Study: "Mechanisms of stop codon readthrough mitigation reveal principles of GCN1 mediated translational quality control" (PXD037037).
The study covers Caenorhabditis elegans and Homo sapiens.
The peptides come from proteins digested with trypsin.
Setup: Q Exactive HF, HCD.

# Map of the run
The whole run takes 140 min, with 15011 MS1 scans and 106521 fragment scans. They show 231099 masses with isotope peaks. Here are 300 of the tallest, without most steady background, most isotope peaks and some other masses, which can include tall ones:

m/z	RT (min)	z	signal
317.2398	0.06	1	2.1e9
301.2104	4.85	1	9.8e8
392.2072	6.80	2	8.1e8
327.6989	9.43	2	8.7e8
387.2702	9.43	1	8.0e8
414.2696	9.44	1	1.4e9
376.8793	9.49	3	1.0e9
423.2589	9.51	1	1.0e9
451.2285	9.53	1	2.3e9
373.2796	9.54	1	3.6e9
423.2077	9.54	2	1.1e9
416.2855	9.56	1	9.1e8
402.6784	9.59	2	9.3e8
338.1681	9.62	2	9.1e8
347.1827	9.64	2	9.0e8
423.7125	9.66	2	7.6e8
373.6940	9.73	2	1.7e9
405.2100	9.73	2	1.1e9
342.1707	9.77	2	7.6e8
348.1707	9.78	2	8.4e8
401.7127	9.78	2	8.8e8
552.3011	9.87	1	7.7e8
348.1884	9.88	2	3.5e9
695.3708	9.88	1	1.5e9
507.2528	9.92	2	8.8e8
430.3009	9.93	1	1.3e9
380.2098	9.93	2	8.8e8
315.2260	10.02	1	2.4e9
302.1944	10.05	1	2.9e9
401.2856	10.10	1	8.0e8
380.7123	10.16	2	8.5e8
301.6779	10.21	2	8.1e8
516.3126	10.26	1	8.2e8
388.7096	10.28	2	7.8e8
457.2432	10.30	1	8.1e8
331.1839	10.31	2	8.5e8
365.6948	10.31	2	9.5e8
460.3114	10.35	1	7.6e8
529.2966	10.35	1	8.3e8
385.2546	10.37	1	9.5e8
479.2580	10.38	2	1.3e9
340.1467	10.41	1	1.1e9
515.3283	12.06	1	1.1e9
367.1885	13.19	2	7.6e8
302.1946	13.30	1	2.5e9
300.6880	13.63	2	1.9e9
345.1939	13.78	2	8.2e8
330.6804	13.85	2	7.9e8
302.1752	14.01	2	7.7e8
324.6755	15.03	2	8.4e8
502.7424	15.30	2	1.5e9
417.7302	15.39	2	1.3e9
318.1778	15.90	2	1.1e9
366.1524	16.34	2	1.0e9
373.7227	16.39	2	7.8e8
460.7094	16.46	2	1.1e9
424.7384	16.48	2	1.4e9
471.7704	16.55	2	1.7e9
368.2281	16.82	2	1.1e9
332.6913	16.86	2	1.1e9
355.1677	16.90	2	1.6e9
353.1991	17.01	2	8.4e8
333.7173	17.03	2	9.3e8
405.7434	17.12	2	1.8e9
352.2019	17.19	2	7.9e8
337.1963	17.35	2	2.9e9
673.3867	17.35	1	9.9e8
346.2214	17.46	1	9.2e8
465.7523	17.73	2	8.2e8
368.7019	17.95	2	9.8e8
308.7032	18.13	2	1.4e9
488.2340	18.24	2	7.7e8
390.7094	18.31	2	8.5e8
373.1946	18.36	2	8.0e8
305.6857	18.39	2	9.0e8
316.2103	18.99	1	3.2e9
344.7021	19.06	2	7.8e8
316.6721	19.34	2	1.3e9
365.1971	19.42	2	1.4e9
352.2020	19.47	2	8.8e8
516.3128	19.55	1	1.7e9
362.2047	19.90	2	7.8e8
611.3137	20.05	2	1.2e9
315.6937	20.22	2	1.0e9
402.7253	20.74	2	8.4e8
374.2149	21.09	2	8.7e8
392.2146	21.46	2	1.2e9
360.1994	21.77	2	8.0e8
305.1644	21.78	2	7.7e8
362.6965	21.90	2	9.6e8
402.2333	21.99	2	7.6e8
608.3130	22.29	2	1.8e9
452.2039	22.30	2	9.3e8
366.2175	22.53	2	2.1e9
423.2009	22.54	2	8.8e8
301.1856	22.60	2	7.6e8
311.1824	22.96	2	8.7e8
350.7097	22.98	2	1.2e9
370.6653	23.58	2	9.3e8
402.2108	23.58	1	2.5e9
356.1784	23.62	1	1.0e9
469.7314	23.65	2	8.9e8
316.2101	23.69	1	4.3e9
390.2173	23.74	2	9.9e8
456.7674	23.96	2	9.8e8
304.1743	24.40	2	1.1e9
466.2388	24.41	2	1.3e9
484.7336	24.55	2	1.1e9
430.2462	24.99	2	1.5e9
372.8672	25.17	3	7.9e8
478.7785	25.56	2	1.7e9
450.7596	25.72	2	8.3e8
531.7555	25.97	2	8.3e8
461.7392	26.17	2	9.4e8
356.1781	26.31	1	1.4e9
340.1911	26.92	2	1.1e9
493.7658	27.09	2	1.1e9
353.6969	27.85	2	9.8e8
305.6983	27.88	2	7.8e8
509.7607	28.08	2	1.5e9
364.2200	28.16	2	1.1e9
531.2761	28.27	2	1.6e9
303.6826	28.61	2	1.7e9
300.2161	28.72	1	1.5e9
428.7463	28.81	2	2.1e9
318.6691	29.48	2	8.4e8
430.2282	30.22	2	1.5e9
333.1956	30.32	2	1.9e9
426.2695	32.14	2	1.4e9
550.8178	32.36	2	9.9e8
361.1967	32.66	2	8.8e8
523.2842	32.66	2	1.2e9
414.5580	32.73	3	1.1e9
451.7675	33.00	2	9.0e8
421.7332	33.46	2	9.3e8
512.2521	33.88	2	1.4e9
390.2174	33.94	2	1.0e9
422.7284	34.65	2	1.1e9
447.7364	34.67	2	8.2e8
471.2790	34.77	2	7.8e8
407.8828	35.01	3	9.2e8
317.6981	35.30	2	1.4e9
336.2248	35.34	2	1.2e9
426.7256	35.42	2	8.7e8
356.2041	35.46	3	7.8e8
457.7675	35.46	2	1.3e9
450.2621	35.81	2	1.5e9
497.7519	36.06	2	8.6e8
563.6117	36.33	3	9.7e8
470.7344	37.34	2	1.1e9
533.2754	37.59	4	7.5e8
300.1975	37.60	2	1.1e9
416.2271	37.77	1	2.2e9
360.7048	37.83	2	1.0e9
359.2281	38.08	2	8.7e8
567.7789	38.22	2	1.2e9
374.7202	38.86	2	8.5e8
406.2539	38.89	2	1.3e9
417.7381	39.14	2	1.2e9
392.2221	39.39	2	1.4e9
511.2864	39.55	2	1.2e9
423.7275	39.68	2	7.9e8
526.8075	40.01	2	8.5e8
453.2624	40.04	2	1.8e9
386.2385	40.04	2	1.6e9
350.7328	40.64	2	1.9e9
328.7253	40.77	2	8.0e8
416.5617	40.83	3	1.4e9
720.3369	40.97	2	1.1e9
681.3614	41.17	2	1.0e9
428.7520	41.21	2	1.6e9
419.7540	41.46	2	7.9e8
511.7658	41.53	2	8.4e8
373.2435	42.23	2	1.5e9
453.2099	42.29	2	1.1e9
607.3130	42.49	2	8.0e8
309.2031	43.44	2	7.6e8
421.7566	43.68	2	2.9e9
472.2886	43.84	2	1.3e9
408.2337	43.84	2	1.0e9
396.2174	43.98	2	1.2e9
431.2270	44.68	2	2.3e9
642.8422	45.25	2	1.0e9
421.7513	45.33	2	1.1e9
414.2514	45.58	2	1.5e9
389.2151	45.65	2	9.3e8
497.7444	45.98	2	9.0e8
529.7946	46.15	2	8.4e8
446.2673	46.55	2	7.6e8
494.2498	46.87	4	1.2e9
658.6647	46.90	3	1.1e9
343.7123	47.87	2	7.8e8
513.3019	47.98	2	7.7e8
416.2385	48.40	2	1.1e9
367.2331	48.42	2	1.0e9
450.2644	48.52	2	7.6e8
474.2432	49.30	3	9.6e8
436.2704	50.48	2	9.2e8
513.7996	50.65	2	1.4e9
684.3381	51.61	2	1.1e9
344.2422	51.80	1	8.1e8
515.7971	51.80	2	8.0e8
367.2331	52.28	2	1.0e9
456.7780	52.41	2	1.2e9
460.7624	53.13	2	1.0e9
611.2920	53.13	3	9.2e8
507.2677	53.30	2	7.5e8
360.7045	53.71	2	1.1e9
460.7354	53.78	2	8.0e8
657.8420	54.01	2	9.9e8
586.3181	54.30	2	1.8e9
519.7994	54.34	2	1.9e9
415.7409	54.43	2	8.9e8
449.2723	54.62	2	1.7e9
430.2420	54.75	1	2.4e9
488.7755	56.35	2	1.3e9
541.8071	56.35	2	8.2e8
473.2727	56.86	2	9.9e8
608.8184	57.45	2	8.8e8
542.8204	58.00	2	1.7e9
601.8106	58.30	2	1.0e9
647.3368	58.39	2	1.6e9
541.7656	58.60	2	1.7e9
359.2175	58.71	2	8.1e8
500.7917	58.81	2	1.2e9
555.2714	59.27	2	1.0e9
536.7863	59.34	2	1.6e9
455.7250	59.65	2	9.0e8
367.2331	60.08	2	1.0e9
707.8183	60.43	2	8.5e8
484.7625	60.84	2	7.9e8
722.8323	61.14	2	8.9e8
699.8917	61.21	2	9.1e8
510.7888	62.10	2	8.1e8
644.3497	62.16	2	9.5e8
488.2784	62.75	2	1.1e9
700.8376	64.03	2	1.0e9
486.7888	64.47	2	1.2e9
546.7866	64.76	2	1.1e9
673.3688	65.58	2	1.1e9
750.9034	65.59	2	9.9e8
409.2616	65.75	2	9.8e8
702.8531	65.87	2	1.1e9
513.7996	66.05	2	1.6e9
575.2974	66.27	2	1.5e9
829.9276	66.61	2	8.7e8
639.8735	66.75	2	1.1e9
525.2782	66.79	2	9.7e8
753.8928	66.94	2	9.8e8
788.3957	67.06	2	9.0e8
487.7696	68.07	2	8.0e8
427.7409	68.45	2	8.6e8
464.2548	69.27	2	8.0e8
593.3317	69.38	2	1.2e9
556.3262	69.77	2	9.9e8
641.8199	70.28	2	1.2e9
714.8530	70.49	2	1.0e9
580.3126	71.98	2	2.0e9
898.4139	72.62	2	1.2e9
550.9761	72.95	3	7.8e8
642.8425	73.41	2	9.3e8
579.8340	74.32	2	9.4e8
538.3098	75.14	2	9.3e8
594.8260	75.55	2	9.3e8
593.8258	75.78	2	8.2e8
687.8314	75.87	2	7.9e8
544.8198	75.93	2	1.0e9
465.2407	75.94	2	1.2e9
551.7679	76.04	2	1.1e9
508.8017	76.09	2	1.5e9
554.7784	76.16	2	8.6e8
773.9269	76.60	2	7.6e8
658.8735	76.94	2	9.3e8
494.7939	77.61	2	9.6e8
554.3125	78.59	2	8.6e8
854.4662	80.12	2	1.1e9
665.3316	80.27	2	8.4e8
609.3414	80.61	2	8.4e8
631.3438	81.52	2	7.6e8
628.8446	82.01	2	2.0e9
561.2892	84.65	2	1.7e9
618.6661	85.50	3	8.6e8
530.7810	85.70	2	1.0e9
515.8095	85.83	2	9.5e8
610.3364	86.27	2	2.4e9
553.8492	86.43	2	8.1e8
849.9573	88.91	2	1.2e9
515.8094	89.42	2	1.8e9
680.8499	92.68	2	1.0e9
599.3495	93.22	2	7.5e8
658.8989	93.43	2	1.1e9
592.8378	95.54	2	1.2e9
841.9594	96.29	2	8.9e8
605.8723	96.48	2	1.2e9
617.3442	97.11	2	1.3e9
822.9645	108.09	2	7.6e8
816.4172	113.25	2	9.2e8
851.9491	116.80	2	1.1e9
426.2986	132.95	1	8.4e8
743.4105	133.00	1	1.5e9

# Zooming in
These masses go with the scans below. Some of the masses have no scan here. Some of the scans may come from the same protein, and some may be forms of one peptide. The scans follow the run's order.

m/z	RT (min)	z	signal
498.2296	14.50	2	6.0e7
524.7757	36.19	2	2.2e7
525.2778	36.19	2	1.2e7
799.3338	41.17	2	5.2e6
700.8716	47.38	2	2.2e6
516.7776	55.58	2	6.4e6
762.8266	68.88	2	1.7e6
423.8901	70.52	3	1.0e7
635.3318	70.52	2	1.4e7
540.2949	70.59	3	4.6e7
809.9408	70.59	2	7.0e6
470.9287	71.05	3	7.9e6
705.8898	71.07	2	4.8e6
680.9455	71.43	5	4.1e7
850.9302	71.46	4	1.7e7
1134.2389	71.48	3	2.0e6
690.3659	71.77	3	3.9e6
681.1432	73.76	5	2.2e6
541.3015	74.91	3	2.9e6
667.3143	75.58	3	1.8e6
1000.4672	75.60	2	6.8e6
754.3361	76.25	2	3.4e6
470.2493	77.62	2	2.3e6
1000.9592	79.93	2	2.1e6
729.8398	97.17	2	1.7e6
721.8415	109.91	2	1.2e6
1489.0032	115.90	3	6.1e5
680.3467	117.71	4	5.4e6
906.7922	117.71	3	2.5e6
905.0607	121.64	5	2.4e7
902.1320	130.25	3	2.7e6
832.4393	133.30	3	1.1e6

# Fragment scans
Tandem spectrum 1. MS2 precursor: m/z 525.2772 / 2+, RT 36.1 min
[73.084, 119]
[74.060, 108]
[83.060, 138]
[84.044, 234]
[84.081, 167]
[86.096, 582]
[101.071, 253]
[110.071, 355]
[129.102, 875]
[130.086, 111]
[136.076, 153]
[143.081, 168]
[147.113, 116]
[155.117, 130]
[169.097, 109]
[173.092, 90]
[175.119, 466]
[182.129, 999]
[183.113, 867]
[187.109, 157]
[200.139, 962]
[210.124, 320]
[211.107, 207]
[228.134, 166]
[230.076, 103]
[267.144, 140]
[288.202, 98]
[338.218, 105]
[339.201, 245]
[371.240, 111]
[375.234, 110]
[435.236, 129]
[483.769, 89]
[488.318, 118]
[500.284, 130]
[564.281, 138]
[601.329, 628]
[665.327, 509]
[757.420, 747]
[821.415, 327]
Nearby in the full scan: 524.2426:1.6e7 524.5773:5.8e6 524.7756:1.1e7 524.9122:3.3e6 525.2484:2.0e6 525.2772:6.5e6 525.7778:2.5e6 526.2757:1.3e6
Assigned peaks:
imm T	74.060
imm E-H2O	84.044
imm L/I	86.096
a1	101.071
y1	175.119
a2	200.139
b2-H2O	210.124
b2-NH3	211.107
b2	228.134
b3-H2O	267.144
y2	288.202
y3-CH4SO	371.240
y3	435.236
y4-CH4SO	500.284
y4	564.281
y5-CH4SO	601.329
y5	665.327
y7-CH4SO	757.420
y7	821.415
Peptide call: QVGVTEM(+15.99)LR with an M+1 precursor (99%)
Protein: Tubulin polyglutamylase complex subunit 1 (TPGS1, Q6ZTW0, Homo sapiens)

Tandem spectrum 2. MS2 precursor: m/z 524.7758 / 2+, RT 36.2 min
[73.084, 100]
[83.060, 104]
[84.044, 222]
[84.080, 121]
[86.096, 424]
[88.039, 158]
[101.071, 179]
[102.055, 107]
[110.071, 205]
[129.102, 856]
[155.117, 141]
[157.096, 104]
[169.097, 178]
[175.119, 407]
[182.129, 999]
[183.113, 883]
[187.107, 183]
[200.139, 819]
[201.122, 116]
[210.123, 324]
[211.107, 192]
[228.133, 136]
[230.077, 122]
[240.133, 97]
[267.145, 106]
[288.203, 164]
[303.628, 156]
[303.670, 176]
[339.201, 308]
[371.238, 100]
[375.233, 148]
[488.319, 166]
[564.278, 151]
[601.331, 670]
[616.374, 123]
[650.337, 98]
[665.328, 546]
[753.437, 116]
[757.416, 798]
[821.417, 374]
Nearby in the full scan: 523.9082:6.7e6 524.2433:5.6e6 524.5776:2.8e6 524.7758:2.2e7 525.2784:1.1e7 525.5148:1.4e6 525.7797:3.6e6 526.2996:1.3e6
Assigned peaks:
imm E-H2O	84.044
imm L/I	86.096
a1	101.071
imm E	102.055
y1	175.119
a2	200.139
b2-H2O	210.123
b2-NH3	211.107
b2	228.133
b3-H2O	267.145
y2	288.203
y3-CH4SO	371.238
y4	564.278
y5-CH4SO	601.331
y5	665.328
y7-CH4SO	757.416
y7	821.417
Peptide call: QVGVTEM(+15.99)LR (99%)
Protein: Tubulin polyglutamylase complex subunit 1 (TPGS1, Q6ZTW0, Homo sapiens)

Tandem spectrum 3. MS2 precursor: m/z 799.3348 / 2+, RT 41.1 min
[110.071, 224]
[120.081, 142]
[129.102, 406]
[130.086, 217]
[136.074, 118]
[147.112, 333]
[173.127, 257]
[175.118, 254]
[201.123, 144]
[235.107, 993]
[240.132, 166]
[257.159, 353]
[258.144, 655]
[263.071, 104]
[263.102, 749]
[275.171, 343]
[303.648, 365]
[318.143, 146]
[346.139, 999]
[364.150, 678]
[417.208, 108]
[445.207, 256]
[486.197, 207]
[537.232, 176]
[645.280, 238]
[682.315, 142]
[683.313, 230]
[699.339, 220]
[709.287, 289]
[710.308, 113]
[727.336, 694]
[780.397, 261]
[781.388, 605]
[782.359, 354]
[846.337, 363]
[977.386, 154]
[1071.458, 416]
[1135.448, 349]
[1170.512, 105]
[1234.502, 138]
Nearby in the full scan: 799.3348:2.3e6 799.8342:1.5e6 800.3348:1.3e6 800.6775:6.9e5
Assigned peaks:
imm H	110.071
imm F	120.081
y1-H2O	129.102
y1-NH3	130.086
y1	147.112
internal TV-CO	173.127
internal TV	201.123
a2	235.107
y2-H2O	257.159
y2-NH3	258.144
internal DM(+15.99)	263.071
b2	263.102
y2	275.171
b3-H2O	346.139
b3	364.150
b4-H2O	445.207
y4	537.232
y6-CH4SO	645.280
y6	709.287
y7	846.337
y8	977.386
y10	1135.448
y11-CH4SO	1170.512
Peptide call: DFTVSAMHGDM(+15.99)DQK (99%)
Protein: Eukaryotic initiation factor 4A-I (EIF4A1, P60842, Homo sapiens)

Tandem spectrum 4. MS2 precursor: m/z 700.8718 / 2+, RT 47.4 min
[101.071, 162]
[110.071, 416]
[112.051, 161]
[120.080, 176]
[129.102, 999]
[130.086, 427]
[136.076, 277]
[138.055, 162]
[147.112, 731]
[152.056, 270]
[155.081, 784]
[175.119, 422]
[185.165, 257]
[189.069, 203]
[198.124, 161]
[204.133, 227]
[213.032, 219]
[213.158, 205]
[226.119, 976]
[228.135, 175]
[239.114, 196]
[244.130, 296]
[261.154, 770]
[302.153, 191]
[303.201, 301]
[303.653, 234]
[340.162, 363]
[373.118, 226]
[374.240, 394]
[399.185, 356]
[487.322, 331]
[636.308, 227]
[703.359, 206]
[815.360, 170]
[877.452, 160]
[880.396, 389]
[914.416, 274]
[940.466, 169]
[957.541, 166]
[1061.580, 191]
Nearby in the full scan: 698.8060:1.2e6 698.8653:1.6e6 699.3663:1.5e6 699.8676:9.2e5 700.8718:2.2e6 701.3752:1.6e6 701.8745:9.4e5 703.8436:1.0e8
Assigned peaks:
y1-H2O	129.102
y1-NH3	130.086
y1	147.112
b2	155.081
internal VL-CO	185.165
a3	198.124
internal VL	213.158
b3	226.119
internal LN	228.135
y2-NH3	244.130
y2	261.154
b4	340.162
y3	374.240
y4	487.322
b9	815.360
b10	914.416
y10	1061.580
Peptide call: PGANSTTDAVLLNK (99%)
Protein: Inositol 1,4,5-trisphosphate-gated calcium channel ITPR1 (ITPR1, Q14643, Homo sapiens)

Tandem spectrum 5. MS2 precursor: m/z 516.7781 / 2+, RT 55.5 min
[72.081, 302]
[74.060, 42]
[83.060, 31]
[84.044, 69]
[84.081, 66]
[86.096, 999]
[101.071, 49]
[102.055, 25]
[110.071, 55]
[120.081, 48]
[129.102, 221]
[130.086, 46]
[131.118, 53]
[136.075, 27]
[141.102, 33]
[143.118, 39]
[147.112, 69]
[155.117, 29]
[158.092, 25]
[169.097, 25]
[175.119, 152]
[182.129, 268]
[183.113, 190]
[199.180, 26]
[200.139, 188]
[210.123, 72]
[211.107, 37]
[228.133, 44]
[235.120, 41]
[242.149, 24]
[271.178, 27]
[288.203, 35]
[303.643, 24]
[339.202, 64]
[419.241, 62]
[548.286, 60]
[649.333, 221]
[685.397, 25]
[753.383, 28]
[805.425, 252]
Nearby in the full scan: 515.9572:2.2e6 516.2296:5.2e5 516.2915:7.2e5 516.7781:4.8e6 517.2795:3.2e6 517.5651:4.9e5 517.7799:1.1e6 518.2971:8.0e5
Against scan 2, the neutral mass is about 16.00 Da lighter. The peaks in common include that scan's b2, y1 and y2. Shifted by that mass: that scan's y4 to 548.286, y5 to 649.333, y7 to 805.425.
Assigned peaks:
imm V	72.081
imm T	74.060
imm E-H2O	84.044
imm L/I	86.096
a1	101.071
imm E	102.055
y1-NH3	158.092
y1	175.119
a2	200.139
b2-H2O	210.123
b2-NH3	211.107
b2	228.133
y2-NH3	271.178
y2	288.203
y3	419.241
y4	548.286
y5	649.333
y7	805.425
Peptide call: QVGVTEMLR (99%)
Protein: Tubulin polyglutamylase complex subunit 1 (TPGS1, Q6ZTW0, Homo sapiens)

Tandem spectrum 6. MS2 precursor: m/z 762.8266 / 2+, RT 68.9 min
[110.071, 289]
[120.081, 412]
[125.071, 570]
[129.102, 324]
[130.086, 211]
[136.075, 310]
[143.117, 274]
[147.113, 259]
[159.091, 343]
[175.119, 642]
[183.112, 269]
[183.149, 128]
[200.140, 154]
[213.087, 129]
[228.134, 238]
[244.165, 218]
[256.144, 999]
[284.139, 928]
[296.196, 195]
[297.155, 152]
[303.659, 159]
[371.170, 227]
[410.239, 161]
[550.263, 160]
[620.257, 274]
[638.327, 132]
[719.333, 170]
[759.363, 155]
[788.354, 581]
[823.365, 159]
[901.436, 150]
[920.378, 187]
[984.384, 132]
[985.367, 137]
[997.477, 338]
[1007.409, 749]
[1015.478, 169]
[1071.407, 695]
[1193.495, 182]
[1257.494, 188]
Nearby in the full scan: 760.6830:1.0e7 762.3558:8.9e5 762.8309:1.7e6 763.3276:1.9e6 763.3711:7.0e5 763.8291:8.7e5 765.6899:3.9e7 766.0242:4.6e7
Assigned peaks: none made
Peptide call: unknown

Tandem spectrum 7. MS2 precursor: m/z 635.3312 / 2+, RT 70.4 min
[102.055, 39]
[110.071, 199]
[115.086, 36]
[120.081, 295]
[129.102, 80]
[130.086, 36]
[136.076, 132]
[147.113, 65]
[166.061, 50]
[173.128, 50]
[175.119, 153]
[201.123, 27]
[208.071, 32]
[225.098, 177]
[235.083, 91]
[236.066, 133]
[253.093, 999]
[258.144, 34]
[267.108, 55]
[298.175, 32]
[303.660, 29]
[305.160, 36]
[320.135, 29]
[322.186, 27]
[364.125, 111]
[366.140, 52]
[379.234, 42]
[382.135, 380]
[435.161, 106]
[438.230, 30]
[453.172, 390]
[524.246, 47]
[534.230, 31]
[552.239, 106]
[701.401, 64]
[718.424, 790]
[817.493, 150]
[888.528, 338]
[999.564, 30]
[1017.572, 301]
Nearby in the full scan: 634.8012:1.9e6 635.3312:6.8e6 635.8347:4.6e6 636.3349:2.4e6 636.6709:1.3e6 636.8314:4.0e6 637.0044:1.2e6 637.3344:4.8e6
Assigned peaks:
imm E	102.055
imm H	110.071
imm F	120.081
internal LS-CO	173.128
y1	175.119
internal LS	201.123
a2	225.098
b2-H2O	235.083
b2	253.093
internal HE	267.108
internal PLS	298.175
y2-NH3	305.160
y2	322.186
b3-H2O	364.125
b3	382.135
b4-H2O	435.161
b4	453.172
a5	524.246
b5-H2O	534.230
b5	552.239
y6-NH3	701.401
y6	718.424
y7	817.493
y8	888.528
y9-H2O	999.564
y9	1017.572
Peptide call: DHEAVPLSVFR (99%)
Protein: Tubulin polyglutamylase complex subunit 1 (TPGS1, Q6ZTW0, Homo sapiens)

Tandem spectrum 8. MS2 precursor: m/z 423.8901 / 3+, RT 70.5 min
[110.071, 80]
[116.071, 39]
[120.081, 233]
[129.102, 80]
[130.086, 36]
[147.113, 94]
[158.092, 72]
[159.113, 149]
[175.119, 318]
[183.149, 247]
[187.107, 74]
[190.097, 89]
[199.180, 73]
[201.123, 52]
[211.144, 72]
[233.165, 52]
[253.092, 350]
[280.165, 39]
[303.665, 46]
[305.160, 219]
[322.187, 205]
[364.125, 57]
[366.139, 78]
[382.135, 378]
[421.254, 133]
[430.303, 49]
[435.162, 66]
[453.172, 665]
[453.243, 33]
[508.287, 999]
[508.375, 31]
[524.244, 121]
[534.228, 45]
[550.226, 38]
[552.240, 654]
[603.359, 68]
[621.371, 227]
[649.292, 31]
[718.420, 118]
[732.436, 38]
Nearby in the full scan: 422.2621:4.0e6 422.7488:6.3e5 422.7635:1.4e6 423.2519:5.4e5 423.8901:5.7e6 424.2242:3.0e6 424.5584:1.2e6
Same neutral mass as scan 7, in a different charge state and at about the same time. The peaks in common include that scan's b2, b3, b4, b5, y1, y2 and y6.
Assigned peaks:
imm H	110.071
imm F	120.081
y1-NH3	158.092
internal SV-CO	159.113
y1	175.119
internal PL-CO	183.149
internal SV	187.107
internal LS	201.123
internal PL	211.144
b2	253.092
y2-NH3	305.160
y2	322.187
b3-H2O	364.125
b3	382.135
y3	421.254
b4-H2O	435.162
b4	453.172
y4	508.287
a5	524.244
b5-H2O	534.228
b5	552.240
y5-H2O	603.359
y5	621.371
b6	649.292
y6	718.420
Peptide call: DHEAVPLSVFR (99%)
Protein: Tubulin polyglutamylase complex subunit 1 (TPGS1, Q6ZTW0, Homo sapiens)

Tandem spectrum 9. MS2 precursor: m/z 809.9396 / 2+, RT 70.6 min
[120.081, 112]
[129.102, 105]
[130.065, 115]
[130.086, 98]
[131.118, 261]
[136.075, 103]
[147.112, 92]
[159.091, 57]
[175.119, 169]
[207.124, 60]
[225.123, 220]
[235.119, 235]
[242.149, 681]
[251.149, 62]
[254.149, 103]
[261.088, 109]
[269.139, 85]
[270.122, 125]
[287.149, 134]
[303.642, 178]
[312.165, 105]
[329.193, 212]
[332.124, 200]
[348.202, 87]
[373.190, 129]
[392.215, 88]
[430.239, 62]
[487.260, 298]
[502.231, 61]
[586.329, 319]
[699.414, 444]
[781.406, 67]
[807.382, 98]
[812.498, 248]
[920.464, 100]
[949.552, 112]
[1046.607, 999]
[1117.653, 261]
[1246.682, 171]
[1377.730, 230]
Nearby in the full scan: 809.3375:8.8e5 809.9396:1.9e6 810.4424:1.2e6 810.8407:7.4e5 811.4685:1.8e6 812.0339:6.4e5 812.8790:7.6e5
Assigned peaks:
y1	175.119
internal PH-CO	207.124
b2-NH3	225.123
internal PH	235.119
b2	242.149
internal HI	251.149
internal ME	261.088
y3-NH3	312.165
y3	329.193
internal MEA	332.124
internal PHI	348.202
b3	373.190
y4	430.239
y5	487.260
b4	502.231
y6	586.329
y7	699.414
b7	807.382
y8	812.498
b8	920.464
y9	949.552
y10	1046.607
y11	1117.653
y12	1246.682
y13	1377.730
Peptide call: LQMEAPHIIVGTPGR (99%)
Protein: Eukaryotic initiation factor 4A-I (EIF4A1, P60842, Homo sapiens)

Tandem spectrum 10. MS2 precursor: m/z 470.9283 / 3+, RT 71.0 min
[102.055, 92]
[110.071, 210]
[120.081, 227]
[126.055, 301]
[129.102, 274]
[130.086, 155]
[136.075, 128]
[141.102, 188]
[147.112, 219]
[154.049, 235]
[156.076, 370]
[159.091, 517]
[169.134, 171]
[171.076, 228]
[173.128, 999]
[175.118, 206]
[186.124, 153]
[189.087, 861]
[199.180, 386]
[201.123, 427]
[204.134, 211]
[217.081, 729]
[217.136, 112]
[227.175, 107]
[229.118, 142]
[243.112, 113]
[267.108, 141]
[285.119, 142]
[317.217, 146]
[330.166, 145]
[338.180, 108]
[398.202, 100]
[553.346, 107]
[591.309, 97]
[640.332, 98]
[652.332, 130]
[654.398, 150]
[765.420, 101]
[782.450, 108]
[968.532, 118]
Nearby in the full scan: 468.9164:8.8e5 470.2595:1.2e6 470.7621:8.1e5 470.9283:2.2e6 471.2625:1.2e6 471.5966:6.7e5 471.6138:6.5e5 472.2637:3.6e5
Assigned peaks:
imm E	102.055
imm H	110.071
y1-H2O	129.102
y1-NH3	130.086
y1	147.112
imm W	159.091
y2-H2O	186.124
a2	189.087
y2	204.134
b2	217.081
y3	317.217
b3	330.166
internal THV	338.180
y5	553.346
y6	654.398
y7-NH3	765.420
y7	782.450
y8	968.532
Peptide call: SELLWQTHVLGK (99%)
Protein: Zinc finger protein 830 (ZNF830, Q96NB3, Homo sapiens)

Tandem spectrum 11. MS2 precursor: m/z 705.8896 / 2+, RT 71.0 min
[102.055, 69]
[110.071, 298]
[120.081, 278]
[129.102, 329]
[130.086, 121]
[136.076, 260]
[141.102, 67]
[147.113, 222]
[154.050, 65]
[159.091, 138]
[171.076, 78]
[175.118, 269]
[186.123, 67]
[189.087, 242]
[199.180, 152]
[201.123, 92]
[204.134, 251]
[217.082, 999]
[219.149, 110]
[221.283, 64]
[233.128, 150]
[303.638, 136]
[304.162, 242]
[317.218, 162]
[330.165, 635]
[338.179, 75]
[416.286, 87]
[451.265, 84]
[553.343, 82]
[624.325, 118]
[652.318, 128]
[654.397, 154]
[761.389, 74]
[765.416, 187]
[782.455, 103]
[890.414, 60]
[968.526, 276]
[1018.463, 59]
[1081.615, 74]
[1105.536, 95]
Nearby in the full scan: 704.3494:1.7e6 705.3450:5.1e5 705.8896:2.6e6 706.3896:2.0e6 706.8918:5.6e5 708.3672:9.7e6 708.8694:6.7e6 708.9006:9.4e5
Same neutral mass as scan 10, at another charge and at about the same time. Shared peaks include scan 10's b3, y1, y2, y3, y5, y6, y7 and y8.
Assigned peaks:
imm E	102.055
imm H	110.071
y1-H2O	129.102
y1-NH3	130.086
y1	147.113
imm W	159.091
y2-H2O	186.123
a2	189.087
y2	204.134
b2	217.082
y3	317.218
b3	330.165
internal THV	338.179
y4	416.286
internal THVL	451.265
y5	553.343
b11-NH3++	624.325
y6	654.397
y7	782.455
y8	968.526
y9	1081.615
Peptide call: SELLWQTHVLGK (99%)
Protein: Zinc finger protein 830 (ZNF830, Q96NB3, Homo sapiens)

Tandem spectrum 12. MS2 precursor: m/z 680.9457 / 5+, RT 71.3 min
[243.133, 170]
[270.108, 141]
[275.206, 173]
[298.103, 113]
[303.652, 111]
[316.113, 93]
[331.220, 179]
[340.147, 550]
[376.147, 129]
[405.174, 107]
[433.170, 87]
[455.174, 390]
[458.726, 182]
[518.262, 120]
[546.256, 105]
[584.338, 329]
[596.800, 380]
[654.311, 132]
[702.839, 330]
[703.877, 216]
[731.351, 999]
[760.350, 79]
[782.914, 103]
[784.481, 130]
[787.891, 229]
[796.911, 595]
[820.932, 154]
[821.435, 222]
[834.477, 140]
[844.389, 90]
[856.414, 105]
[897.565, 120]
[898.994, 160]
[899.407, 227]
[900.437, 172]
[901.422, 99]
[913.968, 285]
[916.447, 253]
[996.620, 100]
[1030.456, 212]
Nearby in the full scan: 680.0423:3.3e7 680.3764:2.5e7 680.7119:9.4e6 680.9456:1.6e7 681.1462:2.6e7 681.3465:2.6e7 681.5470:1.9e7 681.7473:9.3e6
Assigned peaks:
internal GPD	270.108
y2	331.220
internal PDY	376.147
internal GPDY	433.170
y7++	458.726
y9++	596.800
y10++	654.311
y11++	702.839
y12++	731.351
y13++	787.891
b14++	796.911
y14++	856.414
b8	901.422
b16++	913.968
y7	916.447
b9	1030.456
Peptide call: ADFREPNAEVPRPIPHIGPDYIPTEEERR (90%)
Protein: OCIA domain-containing protein 1 (OCIAD1, Q9NX40, Homo sapiens)

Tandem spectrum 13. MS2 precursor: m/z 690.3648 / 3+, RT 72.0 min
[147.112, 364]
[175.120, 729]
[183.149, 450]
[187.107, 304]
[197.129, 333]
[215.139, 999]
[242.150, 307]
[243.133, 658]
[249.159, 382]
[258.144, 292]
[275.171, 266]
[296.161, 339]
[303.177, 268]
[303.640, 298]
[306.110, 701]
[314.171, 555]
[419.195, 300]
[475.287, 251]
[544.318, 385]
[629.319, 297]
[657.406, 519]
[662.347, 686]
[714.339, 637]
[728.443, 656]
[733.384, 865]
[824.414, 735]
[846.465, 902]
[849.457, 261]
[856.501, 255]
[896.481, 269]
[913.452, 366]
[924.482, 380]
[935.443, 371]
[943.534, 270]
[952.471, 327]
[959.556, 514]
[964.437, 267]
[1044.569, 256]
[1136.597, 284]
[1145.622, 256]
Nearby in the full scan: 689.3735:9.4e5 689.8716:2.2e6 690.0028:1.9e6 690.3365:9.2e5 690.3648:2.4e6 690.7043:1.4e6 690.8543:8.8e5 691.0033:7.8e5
Assigned peaks:
y1	175.120
internal IAG	242.150
y3	303.177
y5	544.318
y6	657.406
b6	714.339
y7	728.443
y8	856.501
a8	896.481
b8	924.482
y9	943.534
y10	1044.569
y11	1145.622
Peptide call: GERELEPITTSQALQIAGR (90%)
Protein: ATP-dependent RNA helicase SUPV3L1, mitochondrial (SUPV3L1, Q8IYB8, Homo sapiens)

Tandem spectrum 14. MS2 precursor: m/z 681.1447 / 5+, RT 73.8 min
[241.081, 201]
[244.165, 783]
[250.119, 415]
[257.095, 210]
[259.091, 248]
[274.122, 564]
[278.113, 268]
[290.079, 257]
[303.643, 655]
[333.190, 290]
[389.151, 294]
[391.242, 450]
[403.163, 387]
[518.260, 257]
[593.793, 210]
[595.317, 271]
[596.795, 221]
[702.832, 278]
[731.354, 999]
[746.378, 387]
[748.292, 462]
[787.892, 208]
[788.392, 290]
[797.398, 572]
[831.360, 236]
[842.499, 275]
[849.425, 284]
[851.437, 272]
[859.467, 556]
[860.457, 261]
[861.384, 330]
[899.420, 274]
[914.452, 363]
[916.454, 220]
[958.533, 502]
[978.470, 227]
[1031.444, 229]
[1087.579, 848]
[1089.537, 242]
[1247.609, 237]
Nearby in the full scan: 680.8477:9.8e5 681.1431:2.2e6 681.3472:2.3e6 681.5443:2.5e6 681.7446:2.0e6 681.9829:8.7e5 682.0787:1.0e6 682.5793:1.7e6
Compared with scan 12, this peptide measures about 0.99 Da heavier. Shared peaks include that scan's y7, y9++, y11++, y12++ and y13++. Shifted by that mass, divided by the ion's charge: that scan's b9 to 1031.444, b14++ to 797.398, b16++ to 914.452.
Assigned peaks:
y9++	596.795
y11++	702.832
y12++	731.354
y13++	787.892
b14-H2O++	788.392
b14++	797.398
b7	831.360
y7-NH3	899.420
b16++	914.452
y7	916.454
b9	1031.444
Peptide call: ADFREPN(+0.98)AEVPRPIPHIGPDYIPTEEERR (80%)
Protein: OCIA domain-containing protein 1 (OCIAD1, Q9NX40, Homo sapiens), if the peptide is right

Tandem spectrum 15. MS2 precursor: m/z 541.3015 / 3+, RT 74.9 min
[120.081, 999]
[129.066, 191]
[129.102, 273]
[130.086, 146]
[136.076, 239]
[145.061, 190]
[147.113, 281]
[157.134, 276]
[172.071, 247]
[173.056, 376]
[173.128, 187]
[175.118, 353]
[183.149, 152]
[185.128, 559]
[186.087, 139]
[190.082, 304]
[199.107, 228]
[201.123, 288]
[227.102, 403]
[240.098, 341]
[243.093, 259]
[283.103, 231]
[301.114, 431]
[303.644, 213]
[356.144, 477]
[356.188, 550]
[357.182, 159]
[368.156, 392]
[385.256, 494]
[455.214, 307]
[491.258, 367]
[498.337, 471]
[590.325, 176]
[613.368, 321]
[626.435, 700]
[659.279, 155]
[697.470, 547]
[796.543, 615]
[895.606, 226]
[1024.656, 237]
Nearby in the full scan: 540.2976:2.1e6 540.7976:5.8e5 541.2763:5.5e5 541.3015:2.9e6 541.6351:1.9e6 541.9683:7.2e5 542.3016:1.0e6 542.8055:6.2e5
Assigned peaks:
y1-H2O	129.102
y1-NH3	130.086
a2	145.061
y1	147.113
b2	173.056
b3-H2O	283.103
b3	301.114
internal PEE	356.144
internal PEEV	455.214
y5	626.435
y6	697.470
y7	796.543
y8	895.606
y9	1024.656
Peptide call: DGQAPEEVVAPLLRK (99%)
Protein: Tubulin polyglutamylase complex subunit 1 (TPGS1, Q6ZTW0, Homo sapiens)

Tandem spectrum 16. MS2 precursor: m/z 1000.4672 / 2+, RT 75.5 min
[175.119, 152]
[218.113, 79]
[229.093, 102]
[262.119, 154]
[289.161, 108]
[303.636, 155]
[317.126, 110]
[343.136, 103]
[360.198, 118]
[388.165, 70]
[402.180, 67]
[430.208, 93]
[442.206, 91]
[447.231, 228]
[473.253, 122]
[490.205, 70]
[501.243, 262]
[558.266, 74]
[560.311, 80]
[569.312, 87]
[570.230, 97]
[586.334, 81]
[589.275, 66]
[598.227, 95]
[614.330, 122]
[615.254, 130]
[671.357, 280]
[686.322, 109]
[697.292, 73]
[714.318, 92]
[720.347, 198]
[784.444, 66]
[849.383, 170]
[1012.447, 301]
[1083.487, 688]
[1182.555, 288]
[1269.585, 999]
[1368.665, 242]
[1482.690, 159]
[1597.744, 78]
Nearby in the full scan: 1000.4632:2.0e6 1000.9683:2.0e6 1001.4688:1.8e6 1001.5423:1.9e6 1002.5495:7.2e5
Assigned peaks:
y1	175.119
internal NN	229.093
internal FN	262.119
y3	289.161
internal NNN	343.136
y4	360.198
y5-NH3	430.208
internal NNNV	442.206
y5	447.231
internal FNNN	490.205
y6	560.311
b6-NH3	615.254
b7-NH3	714.318
y7	720.347
y8	849.383
y9	1012.447
y10	1083.487
y11	1182.555
y12	1269.585
y13	1368.665
y14	1482.690
Peptide call: AAFNNNVSVAYEC(+57.02)LSAGGR (99%)
Protein: Tubulin polyglutamylase complex subunit 1 (TPGS1, Q6ZTW0, Homo sapiens)

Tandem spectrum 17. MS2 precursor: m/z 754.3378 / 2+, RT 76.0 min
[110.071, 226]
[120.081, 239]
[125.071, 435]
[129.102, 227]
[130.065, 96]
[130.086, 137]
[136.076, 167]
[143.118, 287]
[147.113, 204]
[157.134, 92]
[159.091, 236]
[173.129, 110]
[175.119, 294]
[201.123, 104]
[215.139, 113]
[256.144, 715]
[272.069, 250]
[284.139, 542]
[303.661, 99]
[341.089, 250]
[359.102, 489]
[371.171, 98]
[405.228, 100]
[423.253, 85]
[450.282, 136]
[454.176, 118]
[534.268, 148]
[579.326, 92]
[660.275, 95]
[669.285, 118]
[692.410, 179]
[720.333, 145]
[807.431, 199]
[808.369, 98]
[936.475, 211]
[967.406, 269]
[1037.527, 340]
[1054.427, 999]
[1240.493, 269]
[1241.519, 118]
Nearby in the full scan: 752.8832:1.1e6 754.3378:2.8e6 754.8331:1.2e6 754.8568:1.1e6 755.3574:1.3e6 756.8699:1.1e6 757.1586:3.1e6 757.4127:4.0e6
Assigned peaks:
a2	143.118
imm W	159.091
y1	175.119
internal PWS	371.171
y3	405.228
y4	534.268
y11-H2O++	660.275
y11++	669.285
y6	720.333
y8	967.406
y9	1054.427
y10	1240.493
Peptide call: GLPWSC(+57.02)SADEVMR (99%)
Protein: Heterogeneous nuclear ribonucleoprotein H2 (HNRNPH2, P55795, Homo sapiens)

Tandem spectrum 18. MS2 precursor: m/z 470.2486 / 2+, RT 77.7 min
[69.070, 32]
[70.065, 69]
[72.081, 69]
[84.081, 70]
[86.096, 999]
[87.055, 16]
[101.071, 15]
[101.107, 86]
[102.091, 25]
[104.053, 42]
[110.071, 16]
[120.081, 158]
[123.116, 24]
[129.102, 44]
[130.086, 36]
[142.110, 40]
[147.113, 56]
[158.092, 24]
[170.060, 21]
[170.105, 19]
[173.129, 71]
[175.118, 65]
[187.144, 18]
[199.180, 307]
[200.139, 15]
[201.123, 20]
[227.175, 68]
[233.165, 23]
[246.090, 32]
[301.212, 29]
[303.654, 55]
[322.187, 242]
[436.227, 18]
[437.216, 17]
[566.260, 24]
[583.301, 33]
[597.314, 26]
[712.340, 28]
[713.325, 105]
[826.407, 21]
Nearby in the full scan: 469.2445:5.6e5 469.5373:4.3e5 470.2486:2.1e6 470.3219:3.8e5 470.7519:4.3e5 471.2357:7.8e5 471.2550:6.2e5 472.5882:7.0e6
Assigned peaks:
imm L/I	86.096
imm F	120.081
y1-NH3	158.092
y1	175.118
a2	199.180
b2	227.175
y2	322.187
y3	437.216
y4	566.260
y5	713.325
y6	826.407
Peptide call: ILFEDFR (99%)
Protein: Prolyl 3-hydroxylase OGFOD1 (OGFOD1, Q8N543, Homo sapiens)

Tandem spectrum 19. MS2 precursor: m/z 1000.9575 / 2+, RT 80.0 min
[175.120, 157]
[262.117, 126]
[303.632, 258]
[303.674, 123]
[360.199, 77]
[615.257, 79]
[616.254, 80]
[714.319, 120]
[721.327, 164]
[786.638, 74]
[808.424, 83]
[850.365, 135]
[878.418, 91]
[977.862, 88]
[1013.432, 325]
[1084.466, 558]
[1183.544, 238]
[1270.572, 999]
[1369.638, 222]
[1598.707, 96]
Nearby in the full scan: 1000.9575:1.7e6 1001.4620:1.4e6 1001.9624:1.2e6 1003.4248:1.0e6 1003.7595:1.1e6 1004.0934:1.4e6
Assigned peaks: none made
Peptide call: unidentified

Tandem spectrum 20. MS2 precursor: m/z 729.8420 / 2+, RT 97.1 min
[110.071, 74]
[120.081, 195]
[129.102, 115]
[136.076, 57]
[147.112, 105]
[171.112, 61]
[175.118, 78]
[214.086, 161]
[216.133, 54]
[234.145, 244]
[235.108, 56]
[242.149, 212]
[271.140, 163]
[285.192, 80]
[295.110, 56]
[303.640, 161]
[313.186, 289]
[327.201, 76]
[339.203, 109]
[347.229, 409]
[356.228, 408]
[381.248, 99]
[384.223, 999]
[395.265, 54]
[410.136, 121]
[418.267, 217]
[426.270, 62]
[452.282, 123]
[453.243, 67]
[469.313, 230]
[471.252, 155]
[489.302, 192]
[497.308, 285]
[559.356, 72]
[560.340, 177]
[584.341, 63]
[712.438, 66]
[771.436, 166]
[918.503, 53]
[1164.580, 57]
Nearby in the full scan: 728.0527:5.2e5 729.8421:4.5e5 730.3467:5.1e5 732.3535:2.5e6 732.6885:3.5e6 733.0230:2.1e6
Assigned peaks:
imm F	120.081
y1	175.118
b2	295.110
b3	410.136
y5	559.356
y7	771.436
y8	918.503
y10	1164.580
Peptide call: FM(+15.99)DMFPDASLIR (90%)
Protein: ATP-dependent RNA helicase SUPV3L1, mitochondrial (SUPV3L1, Q8IYB8, Homo sapiens)

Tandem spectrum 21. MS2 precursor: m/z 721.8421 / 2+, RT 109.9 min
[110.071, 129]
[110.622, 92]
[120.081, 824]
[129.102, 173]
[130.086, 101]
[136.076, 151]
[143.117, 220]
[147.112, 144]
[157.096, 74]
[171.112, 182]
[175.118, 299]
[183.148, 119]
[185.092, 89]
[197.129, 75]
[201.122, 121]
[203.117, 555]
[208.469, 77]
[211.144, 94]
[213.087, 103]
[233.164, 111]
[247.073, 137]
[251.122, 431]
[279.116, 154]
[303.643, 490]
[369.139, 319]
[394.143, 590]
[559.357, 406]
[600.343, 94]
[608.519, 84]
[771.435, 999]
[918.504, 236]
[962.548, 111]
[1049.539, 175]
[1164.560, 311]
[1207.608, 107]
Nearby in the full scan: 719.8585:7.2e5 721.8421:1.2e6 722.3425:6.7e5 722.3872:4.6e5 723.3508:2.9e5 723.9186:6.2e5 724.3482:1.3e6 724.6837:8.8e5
Compared with scan 20, this peptide measures about 16.00 Da lighter. Recurring here: scan 20's y1, y5, y7, y8 and y10. Shifted by that mass: that scan's b2 to 279.116, b3 to 394.143.
Assigned peaks:
imm F	120.081
y1	175.118
internal PD-CO	185.092
internal SL	201.122
internal PD	213.087
internal MD	247.073
a2	251.122
b2	279.116
b3	394.143
y5	559.357
y7	771.435
y8	918.504
y9	1049.539
y10	1164.560
Peptide call: FMDMFPDASLIR (99%)
Protein: ATP-dependent RNA helicase SUPV3L1, mitochondrial (SUPV3L1, Q8IYB8, Homo sapiens)

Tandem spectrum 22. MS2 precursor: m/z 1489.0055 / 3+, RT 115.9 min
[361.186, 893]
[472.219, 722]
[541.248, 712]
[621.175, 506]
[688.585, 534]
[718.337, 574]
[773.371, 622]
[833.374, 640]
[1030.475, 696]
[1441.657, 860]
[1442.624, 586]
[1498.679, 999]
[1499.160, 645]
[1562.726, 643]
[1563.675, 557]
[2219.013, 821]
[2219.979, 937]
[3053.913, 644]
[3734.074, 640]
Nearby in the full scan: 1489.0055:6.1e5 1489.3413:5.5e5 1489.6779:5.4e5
Assigned peaks:
y3	361.186
y6	718.337
y7	833.374
Peptide call: SWLSDISKIDLESTIDMSC(+57.02)AKYEFTDALLC(+57.02)HDDELEGR with an M+2 precursor (60%)
Protein: Prolyl 3-hydroxylase OGFOD1 (OGFOD1, Q8N543, Homo sapiens), if the peptide is right

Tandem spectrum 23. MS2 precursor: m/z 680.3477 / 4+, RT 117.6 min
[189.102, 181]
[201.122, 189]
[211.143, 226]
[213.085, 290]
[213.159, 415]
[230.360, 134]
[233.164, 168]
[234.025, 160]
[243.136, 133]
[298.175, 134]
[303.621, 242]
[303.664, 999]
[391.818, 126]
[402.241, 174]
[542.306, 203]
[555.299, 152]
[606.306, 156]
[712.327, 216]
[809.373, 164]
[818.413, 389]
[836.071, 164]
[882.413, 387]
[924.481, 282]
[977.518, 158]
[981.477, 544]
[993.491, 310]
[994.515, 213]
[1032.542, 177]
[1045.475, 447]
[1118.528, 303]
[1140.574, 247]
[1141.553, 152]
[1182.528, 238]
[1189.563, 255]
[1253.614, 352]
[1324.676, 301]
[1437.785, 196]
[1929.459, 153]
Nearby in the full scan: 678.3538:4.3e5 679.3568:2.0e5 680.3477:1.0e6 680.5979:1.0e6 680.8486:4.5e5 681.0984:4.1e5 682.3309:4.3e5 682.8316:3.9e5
Assigned peaks:
b2	213.159
y5-CH4SO	542.306
y5	606.306
y7-CH4SO	818.413
y21+++	836.071
y7	882.413
b8	924.481
y8-CH4SO	981.477
y8	1045.475
y9	1182.528
y21++	1253.614
Peptide call: VLEARPEEPIAFLAHYFENM(+15.99)GLR (90%)
Protein: Tubulin polyglutamylase complex subunit 1 (TPGS1, Q6ZTW0, Homo sapiens)

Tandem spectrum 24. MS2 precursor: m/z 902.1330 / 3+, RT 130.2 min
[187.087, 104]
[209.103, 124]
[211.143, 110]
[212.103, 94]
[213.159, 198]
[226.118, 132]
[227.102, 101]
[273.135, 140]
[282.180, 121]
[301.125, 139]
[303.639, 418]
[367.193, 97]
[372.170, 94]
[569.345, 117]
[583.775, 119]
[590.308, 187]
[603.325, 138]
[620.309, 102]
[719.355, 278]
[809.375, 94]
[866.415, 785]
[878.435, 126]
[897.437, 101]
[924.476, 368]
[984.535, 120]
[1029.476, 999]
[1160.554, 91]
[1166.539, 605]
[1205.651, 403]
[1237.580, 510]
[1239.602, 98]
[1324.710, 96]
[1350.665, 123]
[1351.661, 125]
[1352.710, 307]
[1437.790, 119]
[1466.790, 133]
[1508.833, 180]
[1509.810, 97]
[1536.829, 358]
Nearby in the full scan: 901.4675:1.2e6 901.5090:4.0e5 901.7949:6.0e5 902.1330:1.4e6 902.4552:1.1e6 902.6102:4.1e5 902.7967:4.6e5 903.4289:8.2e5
Assigned peaks:
internal AH	209.103
internal PI	211.143
b2	213.159
internal PE	227.102
internal PIA	282.180
b5	569.345
y9++	583.775
y5	590.308
b11++	603.325
y6	719.355
y7	866.415
b8	924.476
y8	1029.476
y9	1166.539
b11	1205.651
y10	1237.580
y11	1350.665
y11 13C	1351.661
b12	1352.710
b14	1536.829
Peptide call: VLEARPEEPIAFLAHYFENMGLR with an M+2 precursor (99%)
Protein: Tubulin polyglutamylase complex subunit 1 (TPGS1, Q6ZTW0, Homo sapiens)

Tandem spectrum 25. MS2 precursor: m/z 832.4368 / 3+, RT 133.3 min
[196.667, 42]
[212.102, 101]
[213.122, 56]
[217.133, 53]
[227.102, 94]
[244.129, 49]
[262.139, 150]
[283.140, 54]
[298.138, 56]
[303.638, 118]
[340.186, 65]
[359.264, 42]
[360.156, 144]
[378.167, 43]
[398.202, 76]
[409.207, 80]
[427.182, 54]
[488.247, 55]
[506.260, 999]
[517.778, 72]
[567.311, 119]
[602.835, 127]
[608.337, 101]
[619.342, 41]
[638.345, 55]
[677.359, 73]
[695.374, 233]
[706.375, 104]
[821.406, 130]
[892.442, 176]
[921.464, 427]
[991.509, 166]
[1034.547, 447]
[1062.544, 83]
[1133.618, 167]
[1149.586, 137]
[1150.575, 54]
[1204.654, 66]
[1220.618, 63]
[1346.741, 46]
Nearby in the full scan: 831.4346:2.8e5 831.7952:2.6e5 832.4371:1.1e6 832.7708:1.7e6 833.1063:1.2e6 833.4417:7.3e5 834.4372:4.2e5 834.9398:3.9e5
Assigned peaks: none made
Peptide call: unknown

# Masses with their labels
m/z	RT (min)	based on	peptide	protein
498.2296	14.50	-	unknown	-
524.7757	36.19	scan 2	QVGVTEM(+15.99)LR	TPGS1
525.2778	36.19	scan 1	QVGVTEM(+15.99)LR with an M+1 precursor	TPGS1
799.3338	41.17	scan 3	DFTVSAMHGDM(+15.99)DQK	EIF4A1
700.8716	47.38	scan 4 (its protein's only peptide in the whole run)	PGANSTTDAVLLNK	ITPR1 (rests on one peptide)
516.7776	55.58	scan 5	QVGVTEMLR	TPGS1
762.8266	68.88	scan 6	unknown	-
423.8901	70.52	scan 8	DHEAVPLSVFR	TPGS1
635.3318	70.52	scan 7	DHEAVPLSVFR	TPGS1
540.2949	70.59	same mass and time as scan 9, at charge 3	LQMEAPHIIVGTPGR	EIF4A1
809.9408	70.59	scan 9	LQMEAPHIIVGTPGR	EIF4A1
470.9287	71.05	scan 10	SELLWQTHVLGK	ZNF830
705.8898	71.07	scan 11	SELLWQTHVLGK	ZNF830
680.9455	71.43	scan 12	ADFREPNAEVPRPIPHIGPDYIPTEEERR	OCIAD1
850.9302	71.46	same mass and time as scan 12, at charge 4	ADFREPNAEVPRPIPHIGPDYIPTEEERR	OCIAD1
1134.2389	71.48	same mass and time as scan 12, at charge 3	ADFREPNAEVPRPIPHIGPDYIPTEEERR	OCIAD1
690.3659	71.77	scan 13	GERELEPITTSQALQIAGR	SUPV3L1
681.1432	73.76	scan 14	ADFREPN(+0.98)AEVPRPIPHIGPDYIPTEEERR (uncertain)	OCIAD1, if the peptide is right
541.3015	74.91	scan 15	DGQAPEEVVAPLLRK	TPGS1
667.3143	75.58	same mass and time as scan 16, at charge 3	AAFNNNVSVAYEC(+57.02)LSAGGR	TPGS1
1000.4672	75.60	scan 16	AAFNNNVSVAYEC(+57.02)LSAGGR	TPGS1
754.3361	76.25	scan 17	GLPWSC(+57.02)SADEVMR	HNRNPH2
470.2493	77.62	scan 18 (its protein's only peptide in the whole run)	ILFEDFR	OGFOD1 (rests on one peptide)
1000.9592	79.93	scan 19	unknown	-
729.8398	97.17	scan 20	FM(+15.99)DMFPDASLIR	SUPV3L1
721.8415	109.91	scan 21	FMDMFPDASLIR	SUPV3L1
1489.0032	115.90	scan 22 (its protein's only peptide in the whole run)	SWLSDISKIDLESTIDMSC(+57.02)AKYEFTDALLC(+57.02)HDDELEGR with an M+2 precursor (uncertain)	OGFOD1, if the peptide is right (rests on one peptide)
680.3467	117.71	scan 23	VLEARPEEPIAFLAHYFENM(+15.99)GLR	TPGS1
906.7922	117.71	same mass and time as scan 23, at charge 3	VLEARPEEPIAFLAHYFENM(+15.99)GLR	TPGS1
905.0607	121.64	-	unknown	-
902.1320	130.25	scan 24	VLEARPEEPIAFLAHYFENMGLR with an M+2 precursor	TPGS1
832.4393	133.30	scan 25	unknown	-

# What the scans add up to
- Scans 1, 2, 5, 7, 8, 15, 16, 23 and 24: 5 peptides of Tubulin polyglutamylase complex subunit 1 (TPGS1, Q6ZTW0, Homo sapiens). These scans cover residues 41-49, 55-77, 114-132, 153-167 and 172-182 of its 290 residues.
- Scans 3 and 9: 2 peptides of Eukaryotic initiation factor 4A-I (EIF4A1, P60842, Homo sapiens). These scans cover residues 147-161 and 296-309 of its 406 residues.
- Scans 13, 20 and 21: 2 peptides of ATP-dependent RNA helicase SUPV3L1, mitochondrial (SUPV3L1, Q8IYB8, Homo sapiens). These scans cover residues 452-470 and 645-656 of its 786 residues.